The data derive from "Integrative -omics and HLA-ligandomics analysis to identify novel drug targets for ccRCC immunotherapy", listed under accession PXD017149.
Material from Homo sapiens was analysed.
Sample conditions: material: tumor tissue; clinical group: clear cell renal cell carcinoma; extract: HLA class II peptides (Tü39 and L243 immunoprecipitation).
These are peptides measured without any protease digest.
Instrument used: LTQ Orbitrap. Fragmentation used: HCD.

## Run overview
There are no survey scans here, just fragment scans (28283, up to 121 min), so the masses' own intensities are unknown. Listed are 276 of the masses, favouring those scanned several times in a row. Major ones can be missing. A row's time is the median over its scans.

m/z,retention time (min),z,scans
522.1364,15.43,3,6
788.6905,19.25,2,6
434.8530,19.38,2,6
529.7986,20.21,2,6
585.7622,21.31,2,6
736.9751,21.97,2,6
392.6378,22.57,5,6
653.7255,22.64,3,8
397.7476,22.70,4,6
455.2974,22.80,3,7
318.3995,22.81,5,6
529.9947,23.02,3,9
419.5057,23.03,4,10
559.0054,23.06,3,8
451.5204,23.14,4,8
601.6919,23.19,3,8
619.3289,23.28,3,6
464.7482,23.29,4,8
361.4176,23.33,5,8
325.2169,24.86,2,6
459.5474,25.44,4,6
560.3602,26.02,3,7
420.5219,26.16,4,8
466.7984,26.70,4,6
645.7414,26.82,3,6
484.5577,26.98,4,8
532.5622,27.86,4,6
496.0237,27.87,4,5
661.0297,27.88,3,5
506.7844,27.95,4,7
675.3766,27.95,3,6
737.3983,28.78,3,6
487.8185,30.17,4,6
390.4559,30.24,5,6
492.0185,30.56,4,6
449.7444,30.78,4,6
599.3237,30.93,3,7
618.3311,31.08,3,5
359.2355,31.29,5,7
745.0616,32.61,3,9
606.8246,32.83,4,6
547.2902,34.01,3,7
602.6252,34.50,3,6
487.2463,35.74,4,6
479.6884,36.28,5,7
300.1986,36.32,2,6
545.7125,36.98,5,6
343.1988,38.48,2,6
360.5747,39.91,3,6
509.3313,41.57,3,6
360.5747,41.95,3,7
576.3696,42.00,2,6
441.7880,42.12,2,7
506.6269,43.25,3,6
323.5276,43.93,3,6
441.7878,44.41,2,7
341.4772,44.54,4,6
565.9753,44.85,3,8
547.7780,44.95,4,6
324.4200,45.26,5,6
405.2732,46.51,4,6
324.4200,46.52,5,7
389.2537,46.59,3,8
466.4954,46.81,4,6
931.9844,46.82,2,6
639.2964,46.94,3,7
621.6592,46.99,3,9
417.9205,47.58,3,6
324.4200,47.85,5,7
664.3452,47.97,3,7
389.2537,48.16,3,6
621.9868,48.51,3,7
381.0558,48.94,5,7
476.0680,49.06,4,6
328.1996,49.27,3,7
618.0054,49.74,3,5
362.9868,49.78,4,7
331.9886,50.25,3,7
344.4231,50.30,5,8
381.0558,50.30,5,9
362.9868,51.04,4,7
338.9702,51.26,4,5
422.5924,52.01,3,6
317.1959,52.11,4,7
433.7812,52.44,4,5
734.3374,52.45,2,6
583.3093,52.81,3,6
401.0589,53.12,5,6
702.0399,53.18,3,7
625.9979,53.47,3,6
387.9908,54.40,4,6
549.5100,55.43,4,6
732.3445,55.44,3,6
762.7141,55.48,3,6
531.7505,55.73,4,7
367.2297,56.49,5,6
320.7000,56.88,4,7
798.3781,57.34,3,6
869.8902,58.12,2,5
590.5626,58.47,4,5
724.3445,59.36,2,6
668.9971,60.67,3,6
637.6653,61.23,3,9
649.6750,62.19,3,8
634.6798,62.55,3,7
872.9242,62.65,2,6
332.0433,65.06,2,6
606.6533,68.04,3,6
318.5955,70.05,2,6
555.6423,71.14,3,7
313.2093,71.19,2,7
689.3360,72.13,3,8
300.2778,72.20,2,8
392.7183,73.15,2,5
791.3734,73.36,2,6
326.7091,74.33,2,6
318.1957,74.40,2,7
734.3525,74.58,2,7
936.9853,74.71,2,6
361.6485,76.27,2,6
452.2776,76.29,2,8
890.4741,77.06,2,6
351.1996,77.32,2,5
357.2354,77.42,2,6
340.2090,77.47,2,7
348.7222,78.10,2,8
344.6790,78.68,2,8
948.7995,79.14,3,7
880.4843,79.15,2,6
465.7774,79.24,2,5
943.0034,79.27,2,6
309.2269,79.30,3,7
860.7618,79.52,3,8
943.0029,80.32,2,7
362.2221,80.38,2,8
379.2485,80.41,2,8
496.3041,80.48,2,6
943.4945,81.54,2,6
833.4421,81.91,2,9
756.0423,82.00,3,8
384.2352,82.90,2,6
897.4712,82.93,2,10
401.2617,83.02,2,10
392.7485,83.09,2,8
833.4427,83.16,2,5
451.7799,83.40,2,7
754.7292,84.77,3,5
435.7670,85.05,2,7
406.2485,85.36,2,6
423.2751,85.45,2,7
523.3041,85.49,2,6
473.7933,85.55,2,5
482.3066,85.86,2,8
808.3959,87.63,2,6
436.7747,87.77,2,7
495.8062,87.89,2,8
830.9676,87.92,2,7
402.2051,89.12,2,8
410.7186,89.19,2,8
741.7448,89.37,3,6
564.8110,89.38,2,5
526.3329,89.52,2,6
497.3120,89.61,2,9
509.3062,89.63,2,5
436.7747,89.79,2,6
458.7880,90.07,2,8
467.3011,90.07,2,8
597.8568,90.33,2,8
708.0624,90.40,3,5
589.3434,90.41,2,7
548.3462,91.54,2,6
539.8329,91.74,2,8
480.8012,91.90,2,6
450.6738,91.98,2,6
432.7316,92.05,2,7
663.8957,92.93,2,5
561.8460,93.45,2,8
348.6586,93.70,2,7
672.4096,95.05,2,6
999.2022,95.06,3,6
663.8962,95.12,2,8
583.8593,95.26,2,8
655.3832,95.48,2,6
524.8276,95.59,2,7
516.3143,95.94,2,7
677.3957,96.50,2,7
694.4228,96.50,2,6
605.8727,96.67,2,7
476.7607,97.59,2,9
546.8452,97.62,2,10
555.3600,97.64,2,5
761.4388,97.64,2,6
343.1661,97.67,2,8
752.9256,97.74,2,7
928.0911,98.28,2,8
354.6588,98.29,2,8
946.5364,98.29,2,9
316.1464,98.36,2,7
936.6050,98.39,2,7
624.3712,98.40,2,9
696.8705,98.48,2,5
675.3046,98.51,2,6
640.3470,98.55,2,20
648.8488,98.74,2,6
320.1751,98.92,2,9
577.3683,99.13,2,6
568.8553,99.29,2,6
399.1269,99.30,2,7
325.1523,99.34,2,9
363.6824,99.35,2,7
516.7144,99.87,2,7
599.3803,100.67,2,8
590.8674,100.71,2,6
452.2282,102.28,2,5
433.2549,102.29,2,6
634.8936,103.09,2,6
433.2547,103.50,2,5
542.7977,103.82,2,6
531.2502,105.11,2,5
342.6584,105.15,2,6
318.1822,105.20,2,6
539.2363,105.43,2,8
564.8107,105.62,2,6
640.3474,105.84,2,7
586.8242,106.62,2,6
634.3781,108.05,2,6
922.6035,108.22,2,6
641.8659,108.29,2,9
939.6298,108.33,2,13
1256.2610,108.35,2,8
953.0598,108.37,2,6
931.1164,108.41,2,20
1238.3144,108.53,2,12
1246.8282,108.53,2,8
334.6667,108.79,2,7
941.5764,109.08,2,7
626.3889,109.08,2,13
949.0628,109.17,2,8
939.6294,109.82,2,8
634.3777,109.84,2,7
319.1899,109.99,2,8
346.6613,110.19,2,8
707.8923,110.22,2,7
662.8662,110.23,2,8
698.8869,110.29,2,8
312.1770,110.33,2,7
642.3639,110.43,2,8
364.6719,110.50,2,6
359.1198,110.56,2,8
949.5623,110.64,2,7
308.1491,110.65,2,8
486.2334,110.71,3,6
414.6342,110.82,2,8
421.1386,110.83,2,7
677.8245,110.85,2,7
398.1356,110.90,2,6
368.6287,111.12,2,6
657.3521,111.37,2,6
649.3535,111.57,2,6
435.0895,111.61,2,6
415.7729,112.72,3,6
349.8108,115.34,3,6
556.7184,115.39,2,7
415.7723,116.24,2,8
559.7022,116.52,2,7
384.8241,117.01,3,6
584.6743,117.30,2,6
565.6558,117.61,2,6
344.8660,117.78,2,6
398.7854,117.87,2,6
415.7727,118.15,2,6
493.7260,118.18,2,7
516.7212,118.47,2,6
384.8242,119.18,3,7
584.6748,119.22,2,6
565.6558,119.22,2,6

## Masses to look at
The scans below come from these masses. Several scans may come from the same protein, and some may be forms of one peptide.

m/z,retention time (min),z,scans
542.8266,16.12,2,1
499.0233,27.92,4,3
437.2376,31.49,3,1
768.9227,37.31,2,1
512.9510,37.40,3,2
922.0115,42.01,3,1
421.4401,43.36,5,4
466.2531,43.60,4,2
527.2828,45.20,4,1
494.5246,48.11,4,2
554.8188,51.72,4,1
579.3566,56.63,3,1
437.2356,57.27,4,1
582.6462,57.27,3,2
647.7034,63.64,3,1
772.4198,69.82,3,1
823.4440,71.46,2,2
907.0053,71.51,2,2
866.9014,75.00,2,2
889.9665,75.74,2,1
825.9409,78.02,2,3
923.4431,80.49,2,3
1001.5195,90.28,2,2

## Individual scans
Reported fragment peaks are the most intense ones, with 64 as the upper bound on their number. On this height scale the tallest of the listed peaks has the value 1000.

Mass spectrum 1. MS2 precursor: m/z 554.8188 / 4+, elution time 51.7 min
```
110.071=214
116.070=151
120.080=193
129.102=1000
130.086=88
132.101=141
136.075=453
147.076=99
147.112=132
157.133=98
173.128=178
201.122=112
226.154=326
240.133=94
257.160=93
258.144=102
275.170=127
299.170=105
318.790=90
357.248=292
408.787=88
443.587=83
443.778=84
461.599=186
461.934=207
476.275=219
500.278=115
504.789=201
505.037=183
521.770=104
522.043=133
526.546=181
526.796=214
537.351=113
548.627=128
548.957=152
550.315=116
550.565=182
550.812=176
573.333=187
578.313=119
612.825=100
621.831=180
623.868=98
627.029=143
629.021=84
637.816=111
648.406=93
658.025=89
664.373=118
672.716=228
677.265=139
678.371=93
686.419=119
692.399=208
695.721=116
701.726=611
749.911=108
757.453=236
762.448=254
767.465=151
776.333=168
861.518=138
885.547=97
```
Fragment matches:
ion	m/z
y(1)+ +I	132.101
y(3)+ +PK	357.248
y(5)+ +YK	648.406
y(6)+ +N	762.448
y(7)+ +V	861.518
y(15)+++	627.029
y(16)+++ +H	672.716
y(16)++++	504.789
y(17)+++ +S	701.726
y(17)++++	526.546
b(2)+ +LS	201.122
b(9)++	578.313
b(10)++ +S	621.831
b(11)++ +I	678.371
b(17)+++	695.721
b(10)-H2O++	612.825
a(2)+	173.128
precursor-H2O++++	550.315
precursor-NH3++++	550.565
imm(H)	110.071
imm(Y)	136.075
y(16)++++ iso1	505.037
y(17)++++ iso1	526.796
precursor-NH3++++ iso1	550.812
First choice: LSHLRQYEKSIVNYKPKI - 0.99
Protein: Alpha-actinin-1 (ACTN1, P12814)
Another precursor seems to contribute: YDHNFVKAINAIQK (3+, m/z 554.30): y(1)+ 147.112, y(2)+ 275.170, y(5)+ 573.333, b(5)+ 677.265, y(6)+ 686.419, y(7)+ 757.453, b(6)+ 776.333, y(8)+ 885.547

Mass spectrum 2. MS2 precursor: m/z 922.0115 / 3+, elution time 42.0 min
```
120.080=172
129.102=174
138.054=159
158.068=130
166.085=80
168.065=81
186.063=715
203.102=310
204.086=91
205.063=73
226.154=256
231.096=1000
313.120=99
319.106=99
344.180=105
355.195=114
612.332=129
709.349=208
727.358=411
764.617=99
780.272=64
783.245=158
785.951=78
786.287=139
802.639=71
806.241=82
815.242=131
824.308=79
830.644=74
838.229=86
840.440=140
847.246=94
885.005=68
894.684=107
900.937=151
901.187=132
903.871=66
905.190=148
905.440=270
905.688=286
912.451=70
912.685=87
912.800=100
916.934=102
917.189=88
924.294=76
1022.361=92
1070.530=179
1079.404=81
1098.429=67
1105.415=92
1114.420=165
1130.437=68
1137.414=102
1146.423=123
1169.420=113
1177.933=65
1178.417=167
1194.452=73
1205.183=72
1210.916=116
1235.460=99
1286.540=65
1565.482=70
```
Fragment matches: none
First choice: unidentified

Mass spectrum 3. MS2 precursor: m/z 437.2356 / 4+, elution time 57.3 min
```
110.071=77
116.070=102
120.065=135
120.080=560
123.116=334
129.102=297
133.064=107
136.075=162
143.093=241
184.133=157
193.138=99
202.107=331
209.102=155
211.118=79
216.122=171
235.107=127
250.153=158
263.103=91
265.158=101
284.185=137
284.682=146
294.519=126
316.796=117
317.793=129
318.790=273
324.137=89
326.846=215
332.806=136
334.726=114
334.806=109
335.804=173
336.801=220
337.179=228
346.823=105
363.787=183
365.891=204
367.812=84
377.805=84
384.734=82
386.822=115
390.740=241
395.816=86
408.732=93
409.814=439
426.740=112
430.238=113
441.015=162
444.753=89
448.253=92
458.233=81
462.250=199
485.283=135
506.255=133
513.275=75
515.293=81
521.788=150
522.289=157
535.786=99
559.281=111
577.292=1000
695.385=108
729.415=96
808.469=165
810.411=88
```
Fragment matches:
ion	m/z
y(1)+ +T	120.065
y(4)+ +RET	506.255
y(5)+ +A	577.292
b(6)+	695.385
b(7)+ +I	808.469
b(8)++ +D	462.250
b(9)++ +F	535.786
y(5)-H2O+	559.281
b(3)-H2O++	120.080
int. ARET	458.233
imm(Y)	136.075
First choice: AGKKYFIDFVARETT - 0.99
Protein: Kininogen-1 (KNG1, P01042)

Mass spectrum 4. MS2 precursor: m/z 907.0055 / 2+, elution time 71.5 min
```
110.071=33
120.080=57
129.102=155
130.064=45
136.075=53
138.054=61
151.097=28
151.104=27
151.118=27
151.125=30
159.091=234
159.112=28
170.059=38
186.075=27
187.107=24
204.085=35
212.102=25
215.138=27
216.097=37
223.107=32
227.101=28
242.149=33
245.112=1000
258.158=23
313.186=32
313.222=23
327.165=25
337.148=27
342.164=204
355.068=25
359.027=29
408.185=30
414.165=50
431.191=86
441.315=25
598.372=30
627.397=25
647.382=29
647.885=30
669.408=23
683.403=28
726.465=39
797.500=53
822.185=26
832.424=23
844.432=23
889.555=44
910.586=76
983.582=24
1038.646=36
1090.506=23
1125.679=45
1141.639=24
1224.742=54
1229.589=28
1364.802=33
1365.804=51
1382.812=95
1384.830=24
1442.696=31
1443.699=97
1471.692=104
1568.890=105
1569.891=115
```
Fragment matches:
ion	m/z
y(2)+ +PE	245.112
y(3)+ +W	431.191
b(3)+ +KLA	313.222
b(4)+ +K	441.315
b(5)+ +W	627.397
b(6)+ +V	726.465
b(7)+ +A	797.500
b(8)+ +I	910.586
b(9)+ +Q	1038.646
b(10)+ +S	1125.679
b(11)+ +V	1224.742
b(13)+ +SA	1382.812
b(14)+ +W	1568.890
y(2)-H2O+	227.101
b(12)-H2O++	647.382
b(13)-H2O+	1364.802
b(13)-NH3++	683.403
int. SV-CO	159.112
int. SV	187.107
int. QS	216.097
int. IQ	242.149
int. AIQ	313.186
imm(W)	159.091
b(12)-H2O++ iso1	647.885
b(13)-H2O+ iso1	1365.804
b(14)+ iso1	1569.891
First choice: KLAKWVAIQSVSAWPE - 0.99
Protein: Cytosolic non-specific dipeptidase (CNDP2, Q96KP4)

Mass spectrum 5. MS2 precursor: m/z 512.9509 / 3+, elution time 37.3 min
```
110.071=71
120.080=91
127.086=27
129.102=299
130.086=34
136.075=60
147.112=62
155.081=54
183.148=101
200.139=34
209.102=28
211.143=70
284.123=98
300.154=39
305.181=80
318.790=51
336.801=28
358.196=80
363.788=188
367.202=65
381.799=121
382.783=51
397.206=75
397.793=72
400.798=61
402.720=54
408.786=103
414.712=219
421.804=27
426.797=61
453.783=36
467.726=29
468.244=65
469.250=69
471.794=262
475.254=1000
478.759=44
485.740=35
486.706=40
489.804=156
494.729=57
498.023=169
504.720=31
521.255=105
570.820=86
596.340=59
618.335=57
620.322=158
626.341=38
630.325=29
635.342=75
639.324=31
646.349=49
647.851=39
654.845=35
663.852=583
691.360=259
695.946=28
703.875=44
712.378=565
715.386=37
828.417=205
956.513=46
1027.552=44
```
Fragment matches:
ion	m/z
y(1)+ +K	147.112
y(3)+ +GT	305.181
y(5)+ +SE	521.255
y(6)+ +V	620.322
y(7)+ +A	691.360
y(8)+ +H	828.417
y(8)++	414.712
y(9)+ +K	956.513
y(9)++	478.759
y(10)+ +A	1027.552
y(11)++ +L	570.820
y(12)++ +E	635.342
y(13)++ +G	663.852
y(14)++ +P	712.378
y(14)+++	475.254
b(2)+ +LP	211.143
b(4)+ +GE	397.206
y(1)-H2O+	129.102
y(1)-NH3+	130.086
y(4)-NH3++	209.102
y(12)-H2O++	626.341
y(13)-H2O++	654.845
a(2)+	183.148
int. PG-CO	127.086
int. PG	155.081
int. AK	200.139
int. PGE	284.123
int. GEL	300.154
int. PGELA	468.244
int. PGELAK	596.340
imm(H)	110.071
First choice: LPGELAKHAVSEGTK - 0.99
Protein: Histone H2B type 1-C/E/F/G/I (H2BC4, P62807) (or a close relative)

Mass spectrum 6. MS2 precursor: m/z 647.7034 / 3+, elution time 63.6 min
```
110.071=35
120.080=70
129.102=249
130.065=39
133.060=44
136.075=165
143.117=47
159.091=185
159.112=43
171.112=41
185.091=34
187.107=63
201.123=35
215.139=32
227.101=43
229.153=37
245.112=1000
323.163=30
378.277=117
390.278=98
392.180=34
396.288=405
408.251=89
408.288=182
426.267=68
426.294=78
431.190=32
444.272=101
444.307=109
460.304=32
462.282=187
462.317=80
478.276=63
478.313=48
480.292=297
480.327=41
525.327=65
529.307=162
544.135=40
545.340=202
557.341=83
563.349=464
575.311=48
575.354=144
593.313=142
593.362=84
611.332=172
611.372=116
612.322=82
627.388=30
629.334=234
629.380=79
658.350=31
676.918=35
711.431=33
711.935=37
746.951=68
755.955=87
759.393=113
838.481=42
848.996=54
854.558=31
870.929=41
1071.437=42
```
Compared with scan 4, this peptide measures about 128.09 Da heavier. Recurring here: scan 4's y(2)+ and y(3)+. Moved by the same mass: that scan's b(6)+ to 854.558 (b(7)+ here).
Fragment matches:
ion	m/z
y(2)+ +PE	245.112
y(3)+ +W	431.190
b(2)++ +KK	129.102
b(7)+	854.558
b(11)++	627.388
b(12)++ +V	676.918
b(14)++ +SA	755.955
b(15)++ +W	848.996
y(2)-H2O+	227.101
b(10)-NH3++	575.354
b(13)-H2O++	711.431
b(14)-H2O++	746.951
imm(W)	159.091
b(13)-H2O++ iso1	711.935
First choice: KKLAKWVAIQSVSAWPE - 0.90
Protein: Cytosolic non-specific dipeptidase (CNDP2, Q96KP4)

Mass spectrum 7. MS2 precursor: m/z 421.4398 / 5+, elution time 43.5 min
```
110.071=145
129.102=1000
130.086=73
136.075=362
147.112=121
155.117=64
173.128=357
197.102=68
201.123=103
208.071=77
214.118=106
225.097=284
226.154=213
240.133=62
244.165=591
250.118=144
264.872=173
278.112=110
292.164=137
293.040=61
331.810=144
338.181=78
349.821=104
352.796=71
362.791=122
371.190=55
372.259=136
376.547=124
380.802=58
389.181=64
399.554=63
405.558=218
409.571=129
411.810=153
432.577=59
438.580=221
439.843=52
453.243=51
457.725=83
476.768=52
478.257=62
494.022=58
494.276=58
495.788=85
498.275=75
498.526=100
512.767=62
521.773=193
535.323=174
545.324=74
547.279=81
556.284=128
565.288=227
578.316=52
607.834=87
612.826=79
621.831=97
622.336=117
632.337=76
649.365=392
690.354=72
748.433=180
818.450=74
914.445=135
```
Relative to scan 1, the neutral mass is about 113.08 Da lighter. The peaks in common include scan 1's b(2)+, b(9)++ and b(10)++. Moved by the same mass: that scan's y(3)+ to 244.165 (y(2)+ here), y(5)+ to 535.323 (y(4)+ here), y(6)+ to 649.365 (y(5)+ here), y(7)+ to 748.433 (y(6)+ here).
Fragment matches:
ion	m/z
y(1)+ +K	147.112
y(2)+ +P	244.165
y(3)+ +K	372.259
y(4)+ +Y	535.323
y(5)+ +N	649.365
y(6)+ +V	748.433
b(2)+ +LS	201.123
b(3)+ +H	338.181
b(9)++	578.316
b(10)++ +S	621.831
y(1)-H2O+	129.102
y(1)-NH3+	130.086
y(2)-H2O+	226.154
y(5)-NH3+	632.337
y(13)-NH3++	818.450
b(10)-H2O++	612.826
a(2)+	173.128
imm(H)	110.071
imm(Y)	136.075
b(10)++ iso1	622.336
First choice: LSHLRQYEKSIVNYKPK - 0.90
Protein: Alpha-actinin-1 (ACTN1, P12814)

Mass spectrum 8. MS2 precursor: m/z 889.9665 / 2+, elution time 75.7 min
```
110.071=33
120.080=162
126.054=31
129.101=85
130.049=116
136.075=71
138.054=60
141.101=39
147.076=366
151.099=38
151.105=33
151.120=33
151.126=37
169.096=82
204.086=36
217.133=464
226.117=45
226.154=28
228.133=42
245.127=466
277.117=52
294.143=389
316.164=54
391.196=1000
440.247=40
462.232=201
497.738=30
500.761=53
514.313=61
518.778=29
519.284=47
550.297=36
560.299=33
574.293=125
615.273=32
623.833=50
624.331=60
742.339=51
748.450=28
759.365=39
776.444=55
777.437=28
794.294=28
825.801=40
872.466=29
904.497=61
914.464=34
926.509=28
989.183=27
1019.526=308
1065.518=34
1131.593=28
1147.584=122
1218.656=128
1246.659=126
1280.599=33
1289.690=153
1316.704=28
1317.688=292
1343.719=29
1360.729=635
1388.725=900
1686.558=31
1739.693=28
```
Fragment matches:
ion	m/z
y(1)+ +Q	147.076
y(2)+ +F	294.143
y(3)+ +P	391.196
y(4)+ +A	462.232
b(2)+ +FP	245.127
b(4)+ +LR	514.313
b(6)+ +YV	776.444
b(7)+ +Q	904.497
b(8)+ +D	1019.526
b(9)+ +Q	1147.584
b(9)++	574.293
b(10)+ +V	1246.659
b(10)++	623.833
b(11)+ +A	1317.688
b(12)+ +A	1388.725
y(1)-NH3+	130.049
y(2)-NH3+	277.117
a(2)+	217.133
a(6)+	748.450
a(10)+	1218.656
a(11)+	1289.690
a(12)+	1360.729
int. AP-CO	141.101
int. AP	169.096
int. VQ	228.133
int. APF	316.164
imm(F)	120.080
imm(Y)	136.075
b(10)++ iso1	624.331
First choice: FPLRYVQDQVAAPFQ - 0.99
Protein: Latent-transforming growth factor beta-binding protein 1 (LTBP1, Q14766)

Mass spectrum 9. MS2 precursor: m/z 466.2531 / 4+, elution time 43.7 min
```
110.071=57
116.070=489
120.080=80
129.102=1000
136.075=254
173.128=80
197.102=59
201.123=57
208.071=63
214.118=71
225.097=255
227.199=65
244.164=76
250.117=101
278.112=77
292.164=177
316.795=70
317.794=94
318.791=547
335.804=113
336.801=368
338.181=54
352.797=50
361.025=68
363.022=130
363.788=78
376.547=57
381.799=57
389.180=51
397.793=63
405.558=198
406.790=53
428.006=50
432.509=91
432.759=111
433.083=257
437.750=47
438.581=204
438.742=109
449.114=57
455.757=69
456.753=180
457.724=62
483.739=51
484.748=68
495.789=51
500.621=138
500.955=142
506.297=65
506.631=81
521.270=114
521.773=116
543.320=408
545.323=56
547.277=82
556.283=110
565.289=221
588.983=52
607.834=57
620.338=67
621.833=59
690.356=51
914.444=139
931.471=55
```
Fragment matches:
ion	m/z
y(1)+ +P	116.070
y(2)+ +K	244.164
y(4)+ +NY	521.270
y(5)+ +V	620.338
b(2)+ +SH	225.097
b(3)+ +L	338.181
b(7)+	914.444
b(7)++	457.724
b(8)++ +K	521.773
b(9)++ +S	565.289
b(10)++ +I	621.833
b(9)-H2O++	556.283
a(2)+	197.102
imm(H)	110.071
imm(Y)	136.075
First choice: SHLRQYEKSIVNYKP - 0.99
Protein: Alpha-actinin-1 (ACTN1, P12814)

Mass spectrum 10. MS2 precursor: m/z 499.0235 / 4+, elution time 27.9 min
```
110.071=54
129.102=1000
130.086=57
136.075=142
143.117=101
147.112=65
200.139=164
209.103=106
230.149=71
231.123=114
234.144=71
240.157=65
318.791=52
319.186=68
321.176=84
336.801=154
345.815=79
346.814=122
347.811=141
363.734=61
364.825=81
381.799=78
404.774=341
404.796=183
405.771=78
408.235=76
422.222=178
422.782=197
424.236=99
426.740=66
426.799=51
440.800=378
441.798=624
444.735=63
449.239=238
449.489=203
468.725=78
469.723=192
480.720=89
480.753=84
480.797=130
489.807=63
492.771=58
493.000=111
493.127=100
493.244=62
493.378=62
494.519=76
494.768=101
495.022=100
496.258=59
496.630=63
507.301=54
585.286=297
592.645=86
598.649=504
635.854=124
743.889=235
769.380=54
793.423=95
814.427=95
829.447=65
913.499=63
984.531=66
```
Fragment matches:
ion	m/z
y(1)+ +K	147.112
y(2)+ +S	234.144
y(3)+ +S	321.176
y(4)+ +T	422.222
y(5)+ +Y	585.286
y(7)+ +TK	814.427
y(8)+ +V	913.499
y(9)+ +A	984.531
y(9)++	492.771
y(12)++ +GTK	635.854
y(12)+++	424.236
y(14)++ +SE	743.889
y(14)+++	496.258
y(15)++ +V	793.423
y(17)+++ +HA	598.649
y(17)++++	449.239
b(2)+ +AK	200.139
b(4)+ +HA	408.235
b(5)+ +V	507.301
y(1)-H2O+	129.102
y(1)-NH3+	130.086
b(3)-H2O+	319.186
precursor-H2O++++	494.519
precursor-NH3++++	494.768
imm(H)	110.071
imm(Y)	136.075
y(17)++++ iso1	449.489
precursor-NH3++++ iso1	495.022
First choice: AKHAVSEGTKAVTKYTSSK - 0.99
Protein: Histone H2B type 1-C/E/F/G/I (H2BC4, P62807) (or a close relative)

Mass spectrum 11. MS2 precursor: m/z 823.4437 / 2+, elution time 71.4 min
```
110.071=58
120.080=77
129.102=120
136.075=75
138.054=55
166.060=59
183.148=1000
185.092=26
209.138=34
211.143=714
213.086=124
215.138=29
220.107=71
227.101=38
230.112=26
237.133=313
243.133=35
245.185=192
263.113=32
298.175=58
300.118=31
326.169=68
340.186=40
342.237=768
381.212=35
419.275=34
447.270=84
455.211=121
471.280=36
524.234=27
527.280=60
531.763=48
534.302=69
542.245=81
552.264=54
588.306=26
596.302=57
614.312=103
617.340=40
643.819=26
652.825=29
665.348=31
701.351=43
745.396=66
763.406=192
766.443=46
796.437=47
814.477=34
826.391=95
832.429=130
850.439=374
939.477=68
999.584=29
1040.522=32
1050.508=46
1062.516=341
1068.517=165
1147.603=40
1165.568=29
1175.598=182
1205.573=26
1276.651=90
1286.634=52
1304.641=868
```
Fragment matches:
ion	m/z
y(2)+ +IL	245.185
y(3)+ +P	342.237
y(4)+ +E	471.280
y(7)+ +PDL	796.437
b(2)+ +VH	237.133
b(4)+ +PI	447.270
b(5)+ +S	534.302
b(7)+ +TQ	763.406
b(8)+ +S	850.439
b(10)+ +PD	1062.516
b(10)++	531.763
b(11)+ +L	1175.598
b(11)++	588.306
b(12)+ +E	1304.641
b(12)++	652.825
b(13)++ +P	701.351
b(6)-H2O+	617.340
b(7)-H2O+	745.396
b(8)-H2O+	832.429
b(12)-H2O+	1286.634
b(12)-H2O++	643.819
a(2)+	209.138
a(4)+	419.275
a(11)+	1147.603
a(12)+	1276.651
int. PI-CO	183.148
int. SP	185.092
int. PI	211.143
int. PD	213.086
int. LE-CO	215.138
int. EP	227.101
int. TQ	230.112
int. LE	243.133
int. PIS	298.175
int. SPD	300.118
int. PDL	326.169
int. LEP	340.186
int. PDLE	455.211
int. PISTQ	527.280
int. PDLEP	552.264
int. PISTQS	614.312
int. PDLEPI	665.348
imm(H)	110.071
First choice: VHPISTQSPDLEPIL - 0.99
Protein: Kininogen-1 (KNG1, P01042)

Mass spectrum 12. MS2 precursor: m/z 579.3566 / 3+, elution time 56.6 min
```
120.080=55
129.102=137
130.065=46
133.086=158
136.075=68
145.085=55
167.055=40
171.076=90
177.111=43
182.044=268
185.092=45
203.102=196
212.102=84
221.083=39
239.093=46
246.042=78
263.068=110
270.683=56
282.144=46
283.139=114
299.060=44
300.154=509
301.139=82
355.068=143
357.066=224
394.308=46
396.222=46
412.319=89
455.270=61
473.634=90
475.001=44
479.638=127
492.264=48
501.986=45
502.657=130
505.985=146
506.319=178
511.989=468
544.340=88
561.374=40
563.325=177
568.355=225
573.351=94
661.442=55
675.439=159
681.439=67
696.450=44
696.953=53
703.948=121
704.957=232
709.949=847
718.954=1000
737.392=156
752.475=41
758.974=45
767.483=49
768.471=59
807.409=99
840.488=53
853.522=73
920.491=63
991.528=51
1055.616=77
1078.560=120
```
Fragment matches:
ion	m/z
y(2)+ +PS	203.102
y(3)+ +P	300.154
y(8)+	840.488
y(10)+ +SK	1055.616
b(4)+	455.270
b(5)+ +I	568.355
b(6)+ +L	681.439
b(7)+ +S	768.471
b(12)++	675.439
b(13)++ +S	718.954
b(14)++ +P	767.483
y(2)-H2O+	185.092
y(3)-H2O+	282.144
b(13)-H2O++	709.949
b(14)-NH3++	758.974
precursor-H2O+++	573.351
First choice: IRGQILSKLRLASPPS - 0.99
Protein: Transforming growth factor beta-1 proprotein (TGFB1, P01137)

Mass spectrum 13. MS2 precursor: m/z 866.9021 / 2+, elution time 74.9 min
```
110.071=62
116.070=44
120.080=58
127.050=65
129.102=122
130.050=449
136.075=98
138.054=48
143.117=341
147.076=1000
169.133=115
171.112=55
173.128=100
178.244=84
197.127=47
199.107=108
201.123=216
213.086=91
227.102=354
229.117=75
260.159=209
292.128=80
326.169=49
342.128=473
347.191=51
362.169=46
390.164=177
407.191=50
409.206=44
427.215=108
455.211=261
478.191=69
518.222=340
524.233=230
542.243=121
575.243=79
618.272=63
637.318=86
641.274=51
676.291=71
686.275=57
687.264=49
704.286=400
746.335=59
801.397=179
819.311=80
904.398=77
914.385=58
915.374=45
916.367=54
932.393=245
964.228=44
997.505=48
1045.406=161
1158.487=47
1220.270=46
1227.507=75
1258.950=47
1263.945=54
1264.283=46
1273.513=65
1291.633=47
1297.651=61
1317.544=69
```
Fragment matches:
ion	m/z
y(1)+ +Q	147.076
y(2)+ +I	260.159
y(3)+ +S	347.191
y(7)+	801.397
b(2)+ +DL	229.117
b(3)+ +P	326.169
b(4)+ +E	455.211
b(5)+ +Y	618.272
b(6)+ +Q	746.335
b(8)+ +GE	932.393
b(11)+ +PDE	1273.513
y(1)-NH3+	130.050
b(8)-H2O+	914.385
b(8)-NH3+	915.374
a(2)+	201.123
a(4)+	427.215
a(8)+	904.398
int. EPD	342.128
int. PEY	390.164
int. EYQG	478.191
int. PEYQ	518.222
int. PDEIS	542.243
int. PEYQG	575.243
int. PEYQGE	704.286
imm(Y)	136.075
First choice: DLPEYQGEPDEISIQ - 0.99
Protein: Inosine triphosphate pyrophosphatase (ITPA, Q9BY32)

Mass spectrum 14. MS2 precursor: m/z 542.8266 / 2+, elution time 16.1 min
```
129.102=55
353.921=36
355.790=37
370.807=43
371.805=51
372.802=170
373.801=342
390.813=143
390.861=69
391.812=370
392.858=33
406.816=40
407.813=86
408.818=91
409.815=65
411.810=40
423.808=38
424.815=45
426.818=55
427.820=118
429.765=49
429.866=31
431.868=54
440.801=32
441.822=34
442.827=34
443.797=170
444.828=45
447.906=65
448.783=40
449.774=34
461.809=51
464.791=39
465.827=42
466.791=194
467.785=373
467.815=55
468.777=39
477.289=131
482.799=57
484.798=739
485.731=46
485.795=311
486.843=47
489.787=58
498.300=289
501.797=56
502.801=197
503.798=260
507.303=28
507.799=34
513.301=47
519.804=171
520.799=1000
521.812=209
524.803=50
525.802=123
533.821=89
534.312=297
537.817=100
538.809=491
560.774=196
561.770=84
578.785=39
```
Fragment matches: none
First choice: no reliable match

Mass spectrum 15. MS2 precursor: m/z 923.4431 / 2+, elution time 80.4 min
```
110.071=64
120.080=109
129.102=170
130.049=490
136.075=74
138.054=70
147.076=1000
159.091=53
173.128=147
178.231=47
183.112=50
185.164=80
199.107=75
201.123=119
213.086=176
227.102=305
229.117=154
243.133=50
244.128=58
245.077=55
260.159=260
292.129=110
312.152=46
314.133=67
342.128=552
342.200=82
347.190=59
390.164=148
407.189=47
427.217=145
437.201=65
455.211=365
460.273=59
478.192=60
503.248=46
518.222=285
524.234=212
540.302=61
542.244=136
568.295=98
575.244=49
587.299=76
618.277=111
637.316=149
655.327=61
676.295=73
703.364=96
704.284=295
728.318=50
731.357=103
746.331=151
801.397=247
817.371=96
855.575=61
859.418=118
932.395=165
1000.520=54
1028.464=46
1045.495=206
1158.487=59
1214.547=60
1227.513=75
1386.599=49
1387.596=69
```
Relative to scan 13, the neutral mass is about 113.08 Da heavier. Recurring here: scan 13's y(1)+, y(2)+, y(3)+ and y(7)+. Shifted by that mass: scan 13's b(2)+ to 342.200 (b(3)+ here), b(4)+ to 568.295 (b(5)+ here), b(5)+ to 731.357 (b(6)+ here), b(6)+ to 859.418 (b(7)+ here), b(11)+ to 1386.599 (b(12)+ here).
Fragment matches:
ion	m/z
y(1)+ +Q	147.076
y(2)+ +I	260.159
y(3)+ +S	347.190
y(4)+ +I	460.273
y(7)+ +PDE	801.397
b(2)+ +ID	229.117
b(3)+ +L	342.200
b(5)+ +PE	568.295
b(6)+ +Y	731.357
b(7)+ +Q	859.418
b(12)+	1386.599
y(1)-NH3+	130.049
y(2)-NH3+	243.133
a(2)+	201.123
a(5)+	540.302
a(6)+	703.364
int. EPD	342.128
int. PEY	390.164
int. DLPE	455.211
int. EYQG	478.192
int. LPEY	503.248
int. PEYQ	518.222
int. PDEIS	542.244
int. PEYQG	575.244
int. PDEISI	655.327
int. PEYQGE	704.284
imm(Y)	136.075
b(12)+ iso1	1387.596
First choice: IDLPEYQGEPDEISIQ - 0.99
Protein: Inosine triphosphate pyrophosphatase (ITPA, Q9BY32)

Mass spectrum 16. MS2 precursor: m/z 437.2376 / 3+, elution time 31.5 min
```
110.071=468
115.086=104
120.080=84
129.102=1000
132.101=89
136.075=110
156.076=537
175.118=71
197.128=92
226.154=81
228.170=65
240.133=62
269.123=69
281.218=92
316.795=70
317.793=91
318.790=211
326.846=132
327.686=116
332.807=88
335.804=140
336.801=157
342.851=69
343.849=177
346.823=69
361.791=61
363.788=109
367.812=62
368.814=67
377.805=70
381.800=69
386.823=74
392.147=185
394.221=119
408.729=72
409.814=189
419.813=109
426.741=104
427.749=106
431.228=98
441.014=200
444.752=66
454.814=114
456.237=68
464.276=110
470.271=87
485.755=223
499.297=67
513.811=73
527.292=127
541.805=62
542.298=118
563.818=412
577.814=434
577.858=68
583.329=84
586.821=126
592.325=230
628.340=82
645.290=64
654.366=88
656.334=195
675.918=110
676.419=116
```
Fragment matches:
ion	m/z
y(1)+ +H	156.076
y(5)+	583.329
y(6)+ +A	654.366
y(6)++	327.686
y(9)++ +AGE	456.237
y(11)+++ +RI	394.221
b(4)+	470.271
b(5)+ +G	527.292
b(6)+ +E	656.334
b(9)++ +ASR	485.755
b(10)++ +L	542.298
b(11)++ +A	577.814
b(2)-NH3+	269.123
a(5)+	499.297
a(6)+	628.340
precursor-H2O+++	431.228
imm(H)	110.071
First choice: ERIAGEASRLAH - 0.99
Protein: Histone H2B type 1-C/E/F/G/I (H2BC4, P62807) (or a close relative)

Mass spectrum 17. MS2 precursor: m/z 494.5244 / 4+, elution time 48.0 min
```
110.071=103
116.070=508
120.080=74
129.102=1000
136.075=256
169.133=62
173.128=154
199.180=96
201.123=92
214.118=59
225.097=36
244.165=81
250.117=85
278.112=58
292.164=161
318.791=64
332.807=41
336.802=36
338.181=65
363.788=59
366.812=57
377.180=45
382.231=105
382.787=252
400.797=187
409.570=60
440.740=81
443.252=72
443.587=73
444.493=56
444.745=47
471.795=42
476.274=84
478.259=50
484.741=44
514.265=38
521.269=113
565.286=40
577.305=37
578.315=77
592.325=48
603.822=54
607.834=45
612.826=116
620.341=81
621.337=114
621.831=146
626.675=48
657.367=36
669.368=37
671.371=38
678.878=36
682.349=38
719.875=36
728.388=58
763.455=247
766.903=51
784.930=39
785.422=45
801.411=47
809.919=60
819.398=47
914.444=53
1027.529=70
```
Against scan 9, this peptide measures about 113.09 Da heavier. Recurring here: that scan's y(1)+, y(2)+, y(4)+ and y(5)+. Shifted by that mass, divided by the ion's charge: scan 9's b(2)+ to 338.181 (b(3)+ here), b(7)+ to 1027.529 (b(8)+ here), b(7)++ to 514.265 (b(8)++ here), b(8)++ to 578.315 (b(9)++ here), b(9)++ to 621.831 (b(10)++ here).
Fragment matches:
ion	m/z
y(1)+ +P	116.070
y(2)+ +K	244.165
y(4)+ +NY	521.269
y(5)+ +V	620.341
y(14)+++	592.325
y(14)++++	444.493
y(15)+++ +S	621.337
b(2)+ +LS	201.123
b(3)+ +H	338.181
b(8)+	1027.529
b(8)++	514.265
b(9)++ +K	578.315
b(10)++ +S	621.831
b(13)++ +IVN	784.930
b(7)-H2O++	440.740
b(10)-H2O++	612.826
b(11)-H2O++	669.368
a(2)+	173.128
int. VNY	377.180
imm(H)	110.071
imm(Y)	136.075
y(14)++++ iso1	444.745
First choice: LSHLRQYEKSIVNYKP - 0.99
Protein: Alpha-actinin-1 (ACTN1, P12814)

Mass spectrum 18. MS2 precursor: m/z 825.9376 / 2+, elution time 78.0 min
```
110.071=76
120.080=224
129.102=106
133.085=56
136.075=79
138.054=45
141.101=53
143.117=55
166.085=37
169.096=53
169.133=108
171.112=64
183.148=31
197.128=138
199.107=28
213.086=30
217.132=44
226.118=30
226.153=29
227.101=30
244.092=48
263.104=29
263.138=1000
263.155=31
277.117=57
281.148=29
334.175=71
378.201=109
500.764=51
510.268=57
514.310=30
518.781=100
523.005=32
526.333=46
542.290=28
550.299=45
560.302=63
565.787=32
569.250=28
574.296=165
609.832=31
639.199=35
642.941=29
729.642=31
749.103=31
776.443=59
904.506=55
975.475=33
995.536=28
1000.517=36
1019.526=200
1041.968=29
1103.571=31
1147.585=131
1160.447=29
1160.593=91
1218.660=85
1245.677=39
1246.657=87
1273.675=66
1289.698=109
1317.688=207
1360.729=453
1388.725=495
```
Compared with scan 8, the neutral mass is about 128.06 Da lighter. Shared peaks include that scan's b(6)+, b(7)+, b(8)+, b(9)+, b(9)++, b(10)+, b(11)+ and b(12)+. Moved by the same mass: scan 8's y(2)+ to 166.085 (y(1)+ here), y(3)+ to 263.138 (y(2)+ here), y(4)+ to 334.175 (y(3)+ here).
Fragment matches:
ion	m/z
y(1)+ +F	166.085
y(2)+ +P	263.138
y(3)+ +A	334.175
b(4)+	514.310
b(6)+ +YV	776.443
b(7)+ +Q	904.506
b(8)+ +D	1019.526
b(8)++	510.268
b(9)+ +Q	1147.585
b(9)++	574.296
b(10)+ +V	1246.657
b(11)+ +A	1317.688
b(12)+ +A	1388.725
b(9)-NH3++	565.787
a(2)+	217.132
a(10)+	1218.660
a(11)+	1289.698
a(12)+	1360.729
int. AP-CO	141.101
int. AP	169.096
int. QD	244.092
imm(F)	120.080
imm(Y)	136.075
First choice: FPLRYVQDQVAAPF - 0.99
Protein: Latent-transforming growth factor beta-binding protein 1 (LTBP1, Q14766)
Another precursor seems to contribute: AVFESDVNLKGIPVY (2+, m/z 825.94): b(2)+ 171.112, y(2)+ 281.148, y(3)+ 378.201, b(9)+ 975.475, b(10)+ 1103.571, b(11)+ 1160.593, b(12)+ 1273.675

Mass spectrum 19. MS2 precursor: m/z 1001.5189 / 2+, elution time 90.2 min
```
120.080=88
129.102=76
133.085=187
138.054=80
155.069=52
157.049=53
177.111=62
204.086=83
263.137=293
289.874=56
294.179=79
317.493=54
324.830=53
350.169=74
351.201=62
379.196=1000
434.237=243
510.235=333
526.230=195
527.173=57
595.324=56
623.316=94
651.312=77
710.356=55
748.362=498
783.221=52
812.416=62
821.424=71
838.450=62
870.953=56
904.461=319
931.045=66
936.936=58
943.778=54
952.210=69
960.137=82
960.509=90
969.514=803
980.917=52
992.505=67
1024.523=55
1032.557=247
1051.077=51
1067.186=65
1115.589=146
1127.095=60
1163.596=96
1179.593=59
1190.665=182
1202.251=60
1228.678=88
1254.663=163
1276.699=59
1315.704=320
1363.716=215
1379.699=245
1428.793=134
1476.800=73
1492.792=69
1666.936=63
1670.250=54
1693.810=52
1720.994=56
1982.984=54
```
Fragment matches:
ion	m/z
y(2)+ +PF	263.137
y(3)+ +S	350.169
y(6)+ +PGF	651.312
y(7)+ +P	748.362
y(8)+ +R	904.461
y(9)+ +K	1032.557
y(10)+ +M(ox)	1179.593
y(12)+ +SL	1379.699
y(13)+ +I	1492.792
y(14)++ +M	812.416
b(4)+	379.196
b(5)+ +M	510.235
b(6)+ +I	623.316
b(7)+ +S	710.356
b(11)+	1254.663
y(10)-CH4SO+	1115.589
y(11)-CH4SO+	1228.678
y(12)-CH4SO+	1315.704
y(13)-CH4SO+	1428.793
b(11)-CH4SO+	1190.665
a(3)+	294.179
a(4)+	351.201
a(6)+	595.324
precursor-CH4SO++	969.514
precursor-H2O++	992.505
imm(F)	120.080
First choice: (pyro)-QPLGMISLM(ox)KRPPGFSPF - 0.85; else (pyro)-QPLGM(ox)ISLMKRPPGFSPF - 0.15
The peaks do not settle the modification site.
Protein: Kininogen-1 (KNG1, P01042)

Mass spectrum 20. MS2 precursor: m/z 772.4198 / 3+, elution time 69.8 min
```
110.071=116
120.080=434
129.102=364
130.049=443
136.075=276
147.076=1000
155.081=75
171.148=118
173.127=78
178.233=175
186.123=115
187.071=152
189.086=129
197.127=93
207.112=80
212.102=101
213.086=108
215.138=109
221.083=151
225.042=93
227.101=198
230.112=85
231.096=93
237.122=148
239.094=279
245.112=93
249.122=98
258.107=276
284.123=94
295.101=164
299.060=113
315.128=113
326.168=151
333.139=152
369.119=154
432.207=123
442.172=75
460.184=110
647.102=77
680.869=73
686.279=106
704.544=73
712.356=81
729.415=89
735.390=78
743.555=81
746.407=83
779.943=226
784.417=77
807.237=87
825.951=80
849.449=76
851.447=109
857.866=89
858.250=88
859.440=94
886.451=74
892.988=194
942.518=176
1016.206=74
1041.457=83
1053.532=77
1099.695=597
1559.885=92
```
Fragment matches:
ion	m/z
y(1)+ +Q	147.076
y(3)+ +GE	333.139
y(4)+ +V	432.207
y(15)++	849.449
b(10)+	1099.695
b(13)++ +PNM(ox)	729.415
b(14)++ +T	779.943
b(16)++ +PE	892.988
b(17)++ +V	942.518
y(1)-NH3+	130.049
y(2)-H2O+	258.107
y(3)-H2O+	315.128
a(2)+	171.148
int. GK	186.123
int. GE	187.071
int. VP	197.127
int. PN	212.102
int. PE	227.101
int. PEV	326.168
int. PNM(ox)T	460.184
int. PNM(ox)TPE	686.279
imm(F)	120.080
First choice: VVGKFSIRLVPNM(ox)TPEVVGEQ - 0.90
Protein: Cytosolic non-specific dipeptidase (CNDP2, Q96KP4)

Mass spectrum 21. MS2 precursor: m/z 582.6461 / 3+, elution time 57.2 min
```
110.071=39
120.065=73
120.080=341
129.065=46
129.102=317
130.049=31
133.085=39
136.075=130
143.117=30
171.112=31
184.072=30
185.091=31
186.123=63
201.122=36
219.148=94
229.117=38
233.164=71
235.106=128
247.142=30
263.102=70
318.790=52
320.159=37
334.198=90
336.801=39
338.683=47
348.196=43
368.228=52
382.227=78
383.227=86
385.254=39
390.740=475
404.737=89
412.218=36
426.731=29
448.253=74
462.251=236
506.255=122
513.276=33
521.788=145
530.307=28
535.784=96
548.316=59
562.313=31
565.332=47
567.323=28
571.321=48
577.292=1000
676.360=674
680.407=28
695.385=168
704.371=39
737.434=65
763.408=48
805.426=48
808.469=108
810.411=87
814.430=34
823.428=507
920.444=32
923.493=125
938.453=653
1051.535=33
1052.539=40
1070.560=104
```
Same neutral mass as scan 3, at another charge and at about the same time. Shared peaks include scan 3's b(6)+, b(7)+, b(8)++, b(9)++, y(1)+, y(4)+ and y(5)+.
Fragment matches:
ion	m/z
y(1)+ +T	120.065
y(4)+ +RET	506.255
y(5)+ +A	577.292
y(6)+ +V	676.360
y(6)++	338.683
y(7)+ +F	823.428
y(7)++	412.218
y(8)+ +D	938.453
y(9)+ +I	1051.535
b(2)+ +AG	129.065
b(4)+ +KK	385.254
b(5)+ +Y	548.316
b(6)+ +F	695.385
b(6)++	348.196
b(7)+ +I	808.469
b(7)++	404.737
b(8)+ +D	923.493
b(8)++	462.251
b(9)+ +F	1070.560
b(9)++	535.784
b(13)++	763.408
y(8)-H2O+	920.444
b(3)-H2O++	120.080
b(4)-NH3+	368.228
b(5)-H2O+	530.307
int. VA-CO	143.117
int. VA	171.112
int. GK	186.123
int. ID-CO	201.122
int. FV-CO	219.148
int. ID	229.117
int. DF-CO	235.106
int. FV	247.142
int. DF	263.102
int. KKYF	567.323
imm(Y)	136.075
y(9)+ iso1	1052.539
First choice: AGKKYFIDFVARETT - 0.99
Protein: Kininogen-1 (KNG1, P01042)

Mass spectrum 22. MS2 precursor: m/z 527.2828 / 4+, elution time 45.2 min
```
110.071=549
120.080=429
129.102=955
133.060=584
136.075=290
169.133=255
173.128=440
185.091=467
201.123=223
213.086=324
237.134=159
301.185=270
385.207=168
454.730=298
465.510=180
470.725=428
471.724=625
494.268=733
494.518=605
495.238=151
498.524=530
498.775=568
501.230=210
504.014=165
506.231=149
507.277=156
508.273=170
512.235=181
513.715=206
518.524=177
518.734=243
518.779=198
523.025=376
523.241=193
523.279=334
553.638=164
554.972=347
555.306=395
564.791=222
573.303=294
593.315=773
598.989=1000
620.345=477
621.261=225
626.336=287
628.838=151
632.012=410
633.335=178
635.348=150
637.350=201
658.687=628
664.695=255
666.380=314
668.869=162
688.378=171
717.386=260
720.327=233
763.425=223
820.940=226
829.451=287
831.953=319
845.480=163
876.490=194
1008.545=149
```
Fragment matches:
ion	m/z
y(1)+ +N	133.060
y(6)+	717.386
y(7)+ +K	845.480
y(8)+ +Y	1008.545
y(9)++ +H	573.303
y(10)++ +K	637.350
y(14)++	829.451
y(15)+++ +H	598.989
y(16)+++ +V	632.012
y(17)++++ +P	498.524
b(2)+ +DP	213.086
b(5)+ +VHG	506.231
b(6)+ +D	621.261
b(7)+ +V	720.327
b(14)+++	553.638
b(16)+++ +SL	620.345
b(17)+++ +D	658.687
y(9)-NH3++	564.791
y(10)-NH3++	628.838
a(2)+	185.091
precursor-NH3++++	523.025
int. GDVI	385.207
imm(H)	110.071
imm(Y)	136.075
y(17)++++ iso1	498.775
precursor-NH3++++ iso1	523.279
First choice: DPVHGDVIKHYKIRSLDN - 0.99
Protein: Tyrosine-protein kinase Lyn (LYN, P07948)

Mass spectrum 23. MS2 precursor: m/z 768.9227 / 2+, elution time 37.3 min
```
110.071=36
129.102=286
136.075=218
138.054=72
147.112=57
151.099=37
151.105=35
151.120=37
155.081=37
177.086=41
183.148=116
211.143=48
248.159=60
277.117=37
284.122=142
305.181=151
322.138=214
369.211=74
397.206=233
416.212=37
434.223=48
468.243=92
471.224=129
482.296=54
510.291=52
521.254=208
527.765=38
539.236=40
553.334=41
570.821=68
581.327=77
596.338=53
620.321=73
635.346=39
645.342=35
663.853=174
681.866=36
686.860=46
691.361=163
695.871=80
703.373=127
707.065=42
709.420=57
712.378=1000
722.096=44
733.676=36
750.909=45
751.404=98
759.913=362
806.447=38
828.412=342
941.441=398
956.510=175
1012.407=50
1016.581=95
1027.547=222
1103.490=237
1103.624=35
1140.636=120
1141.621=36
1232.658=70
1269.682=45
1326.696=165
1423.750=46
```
Same neutral mass as scan 5, at another charge and at about the same time. Recurring here: that scan's y(7)+, y(8)+, y(9)+, y(10)+, y(11)++, y(12)++, y(13)++ and y(14)++.
Fragment matches:
ion	m/z
y(1)+ +K	147.112
y(2)+ +T	248.159
y(3)+ +G	305.181
y(4)+ +E	434.223
y(5)+ +S	521.254
y(6)+ +V	620.321
y(7)+ +A	691.361
y(8)+ +H	828.412
y(9)+ +K	956.510
y(10)+ +A	1027.547
y(11)+ +L	1140.636
y(11)++	570.821
y(12)+ +E	1269.682
y(12)++	635.346
y(13)+ +G	1326.696
y(13)++	663.853
y(14)+ +P	1423.750
y(14)++	712.378
b(2)+ +LP	211.143
b(4)+ +GE	397.206
b(5)+ +L	510.291
b(6)+ +A	581.327
b(7)+ +K	709.420
b(10)+ +HAV	1016.581
b(11)+ +S	1103.624
b(12)+ +E	1232.658
b(13)++ +G	645.342
b(14)++ +T	695.871
y(1)-H2O+	129.102
y(4)-H2O+	416.212
y(14)-H2O++	703.373
b(14)-H2O++	686.860
a(2)+	183.148
a(4)+	369.211
a(5)+	482.296
a(6)+	553.334
precursor-H2O++	759.913
int. PG	155.081
int. PGE	284.122
int. PGELA	468.243
int. PGELAK	596.338
imm(H)	110.071
First choice: LPGELAKHAVSEGTK - 0.99
Protein: Histone H2B type 1-C/E/F/G/I (H2BC4, P62807) (or a close relative)

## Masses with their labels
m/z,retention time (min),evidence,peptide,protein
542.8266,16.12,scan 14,unlabelled,-
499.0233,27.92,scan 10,AKHAVSEGTKAVTKYTSSK,H2BC4 (or a close relative)
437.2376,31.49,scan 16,ERIAGEASRLAH,H2BC4 (or a close relative)
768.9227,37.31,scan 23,LPGELAKHAVSEGTK,H2BC4 (or a close relative)
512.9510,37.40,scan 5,LPGELAKHAVSEGTK,H2BC4 (or a close relative)
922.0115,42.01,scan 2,unlabelled,-
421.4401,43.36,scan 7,LSHLRQYEKSIVNYKPK,ACTN1
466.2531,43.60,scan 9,SHLRQYEKSIVNYKP,ACTN1
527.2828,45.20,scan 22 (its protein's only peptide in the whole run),DPVHGDVIKHYKIRSLDN,LYN (rests on one peptide)
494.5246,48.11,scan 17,LSHLRQYEKSIVNYKP,ACTN1
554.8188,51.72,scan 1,LSHLRQYEKSIVNYKPKI,ACTN1
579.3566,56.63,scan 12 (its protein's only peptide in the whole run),IRGQILSKLRLASPPS,TGFB1 (rests on one peptide)
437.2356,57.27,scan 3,AGKKYFIDFVARETT,KNG1
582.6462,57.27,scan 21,AGKKYFIDFVARETT,KNG1
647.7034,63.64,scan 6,KKLAKWVAIQSVSAWPE,CNDP2
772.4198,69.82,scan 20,VVGKFSIRLVPNM(ox)TPEVVGEQ,CNDP2
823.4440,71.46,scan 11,VHPISTQSPDLEPIL,KNG1
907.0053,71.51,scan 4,KLAKWVAIQSVSAWPE,CNDP2
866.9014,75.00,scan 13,DLPEYQGEPDEISIQ,ITPA
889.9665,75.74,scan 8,FPLRYVQDQVAAPFQ,LTBP1
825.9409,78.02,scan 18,FPLRYVQDQVAAPF,LTBP1
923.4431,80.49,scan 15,IDLPEYQGEPDEISIQ,ITPA
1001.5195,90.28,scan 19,(pyro)-QPLGMISLM(ox)KRPPGFSPF (site uncertain),KNG1

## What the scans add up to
- Scans 1, 7, 9 and 17: 4 peptides of Alpha-actinin-1 (ACTN1, P12814). These scans cover residues 668-685 of its 892 residues.
- Scans 3, 11, 19 and 21: 3 peptides of Kininogen-1 (KNG1, P01042). These scans cover residues 146-160, 313-327 and 371-388 of its 644 residues.
- Scans 4, 6 and 20: 3 peptides of Cytosolic non-specific dipeptidase (CNDP2, Q96KP4). These scans cover residues 20-36 and 336-356 of its 475 residues.
- Scans 5, 10, 16 and 23: 3 peptides of Histone H2B type 1-C/E/F/G/I (H2BC4, P62807). These scans cover residues 72-83 and 103-126 of its 126 residues. Each could also come from a close relative.
- Scans 8 and 18: 2 peptides of Latent-transforming growth factor beta-binding protein 1 (LTBP1, Q14766). These scans cover residues 330-344 of its 1721 residues.
- Scans 13 and 15: 2 peptides of Inosine triphosphate pyrophosphatase (ITPA, Q9BY32). These scans cover residues 40-55 of its 194 residues.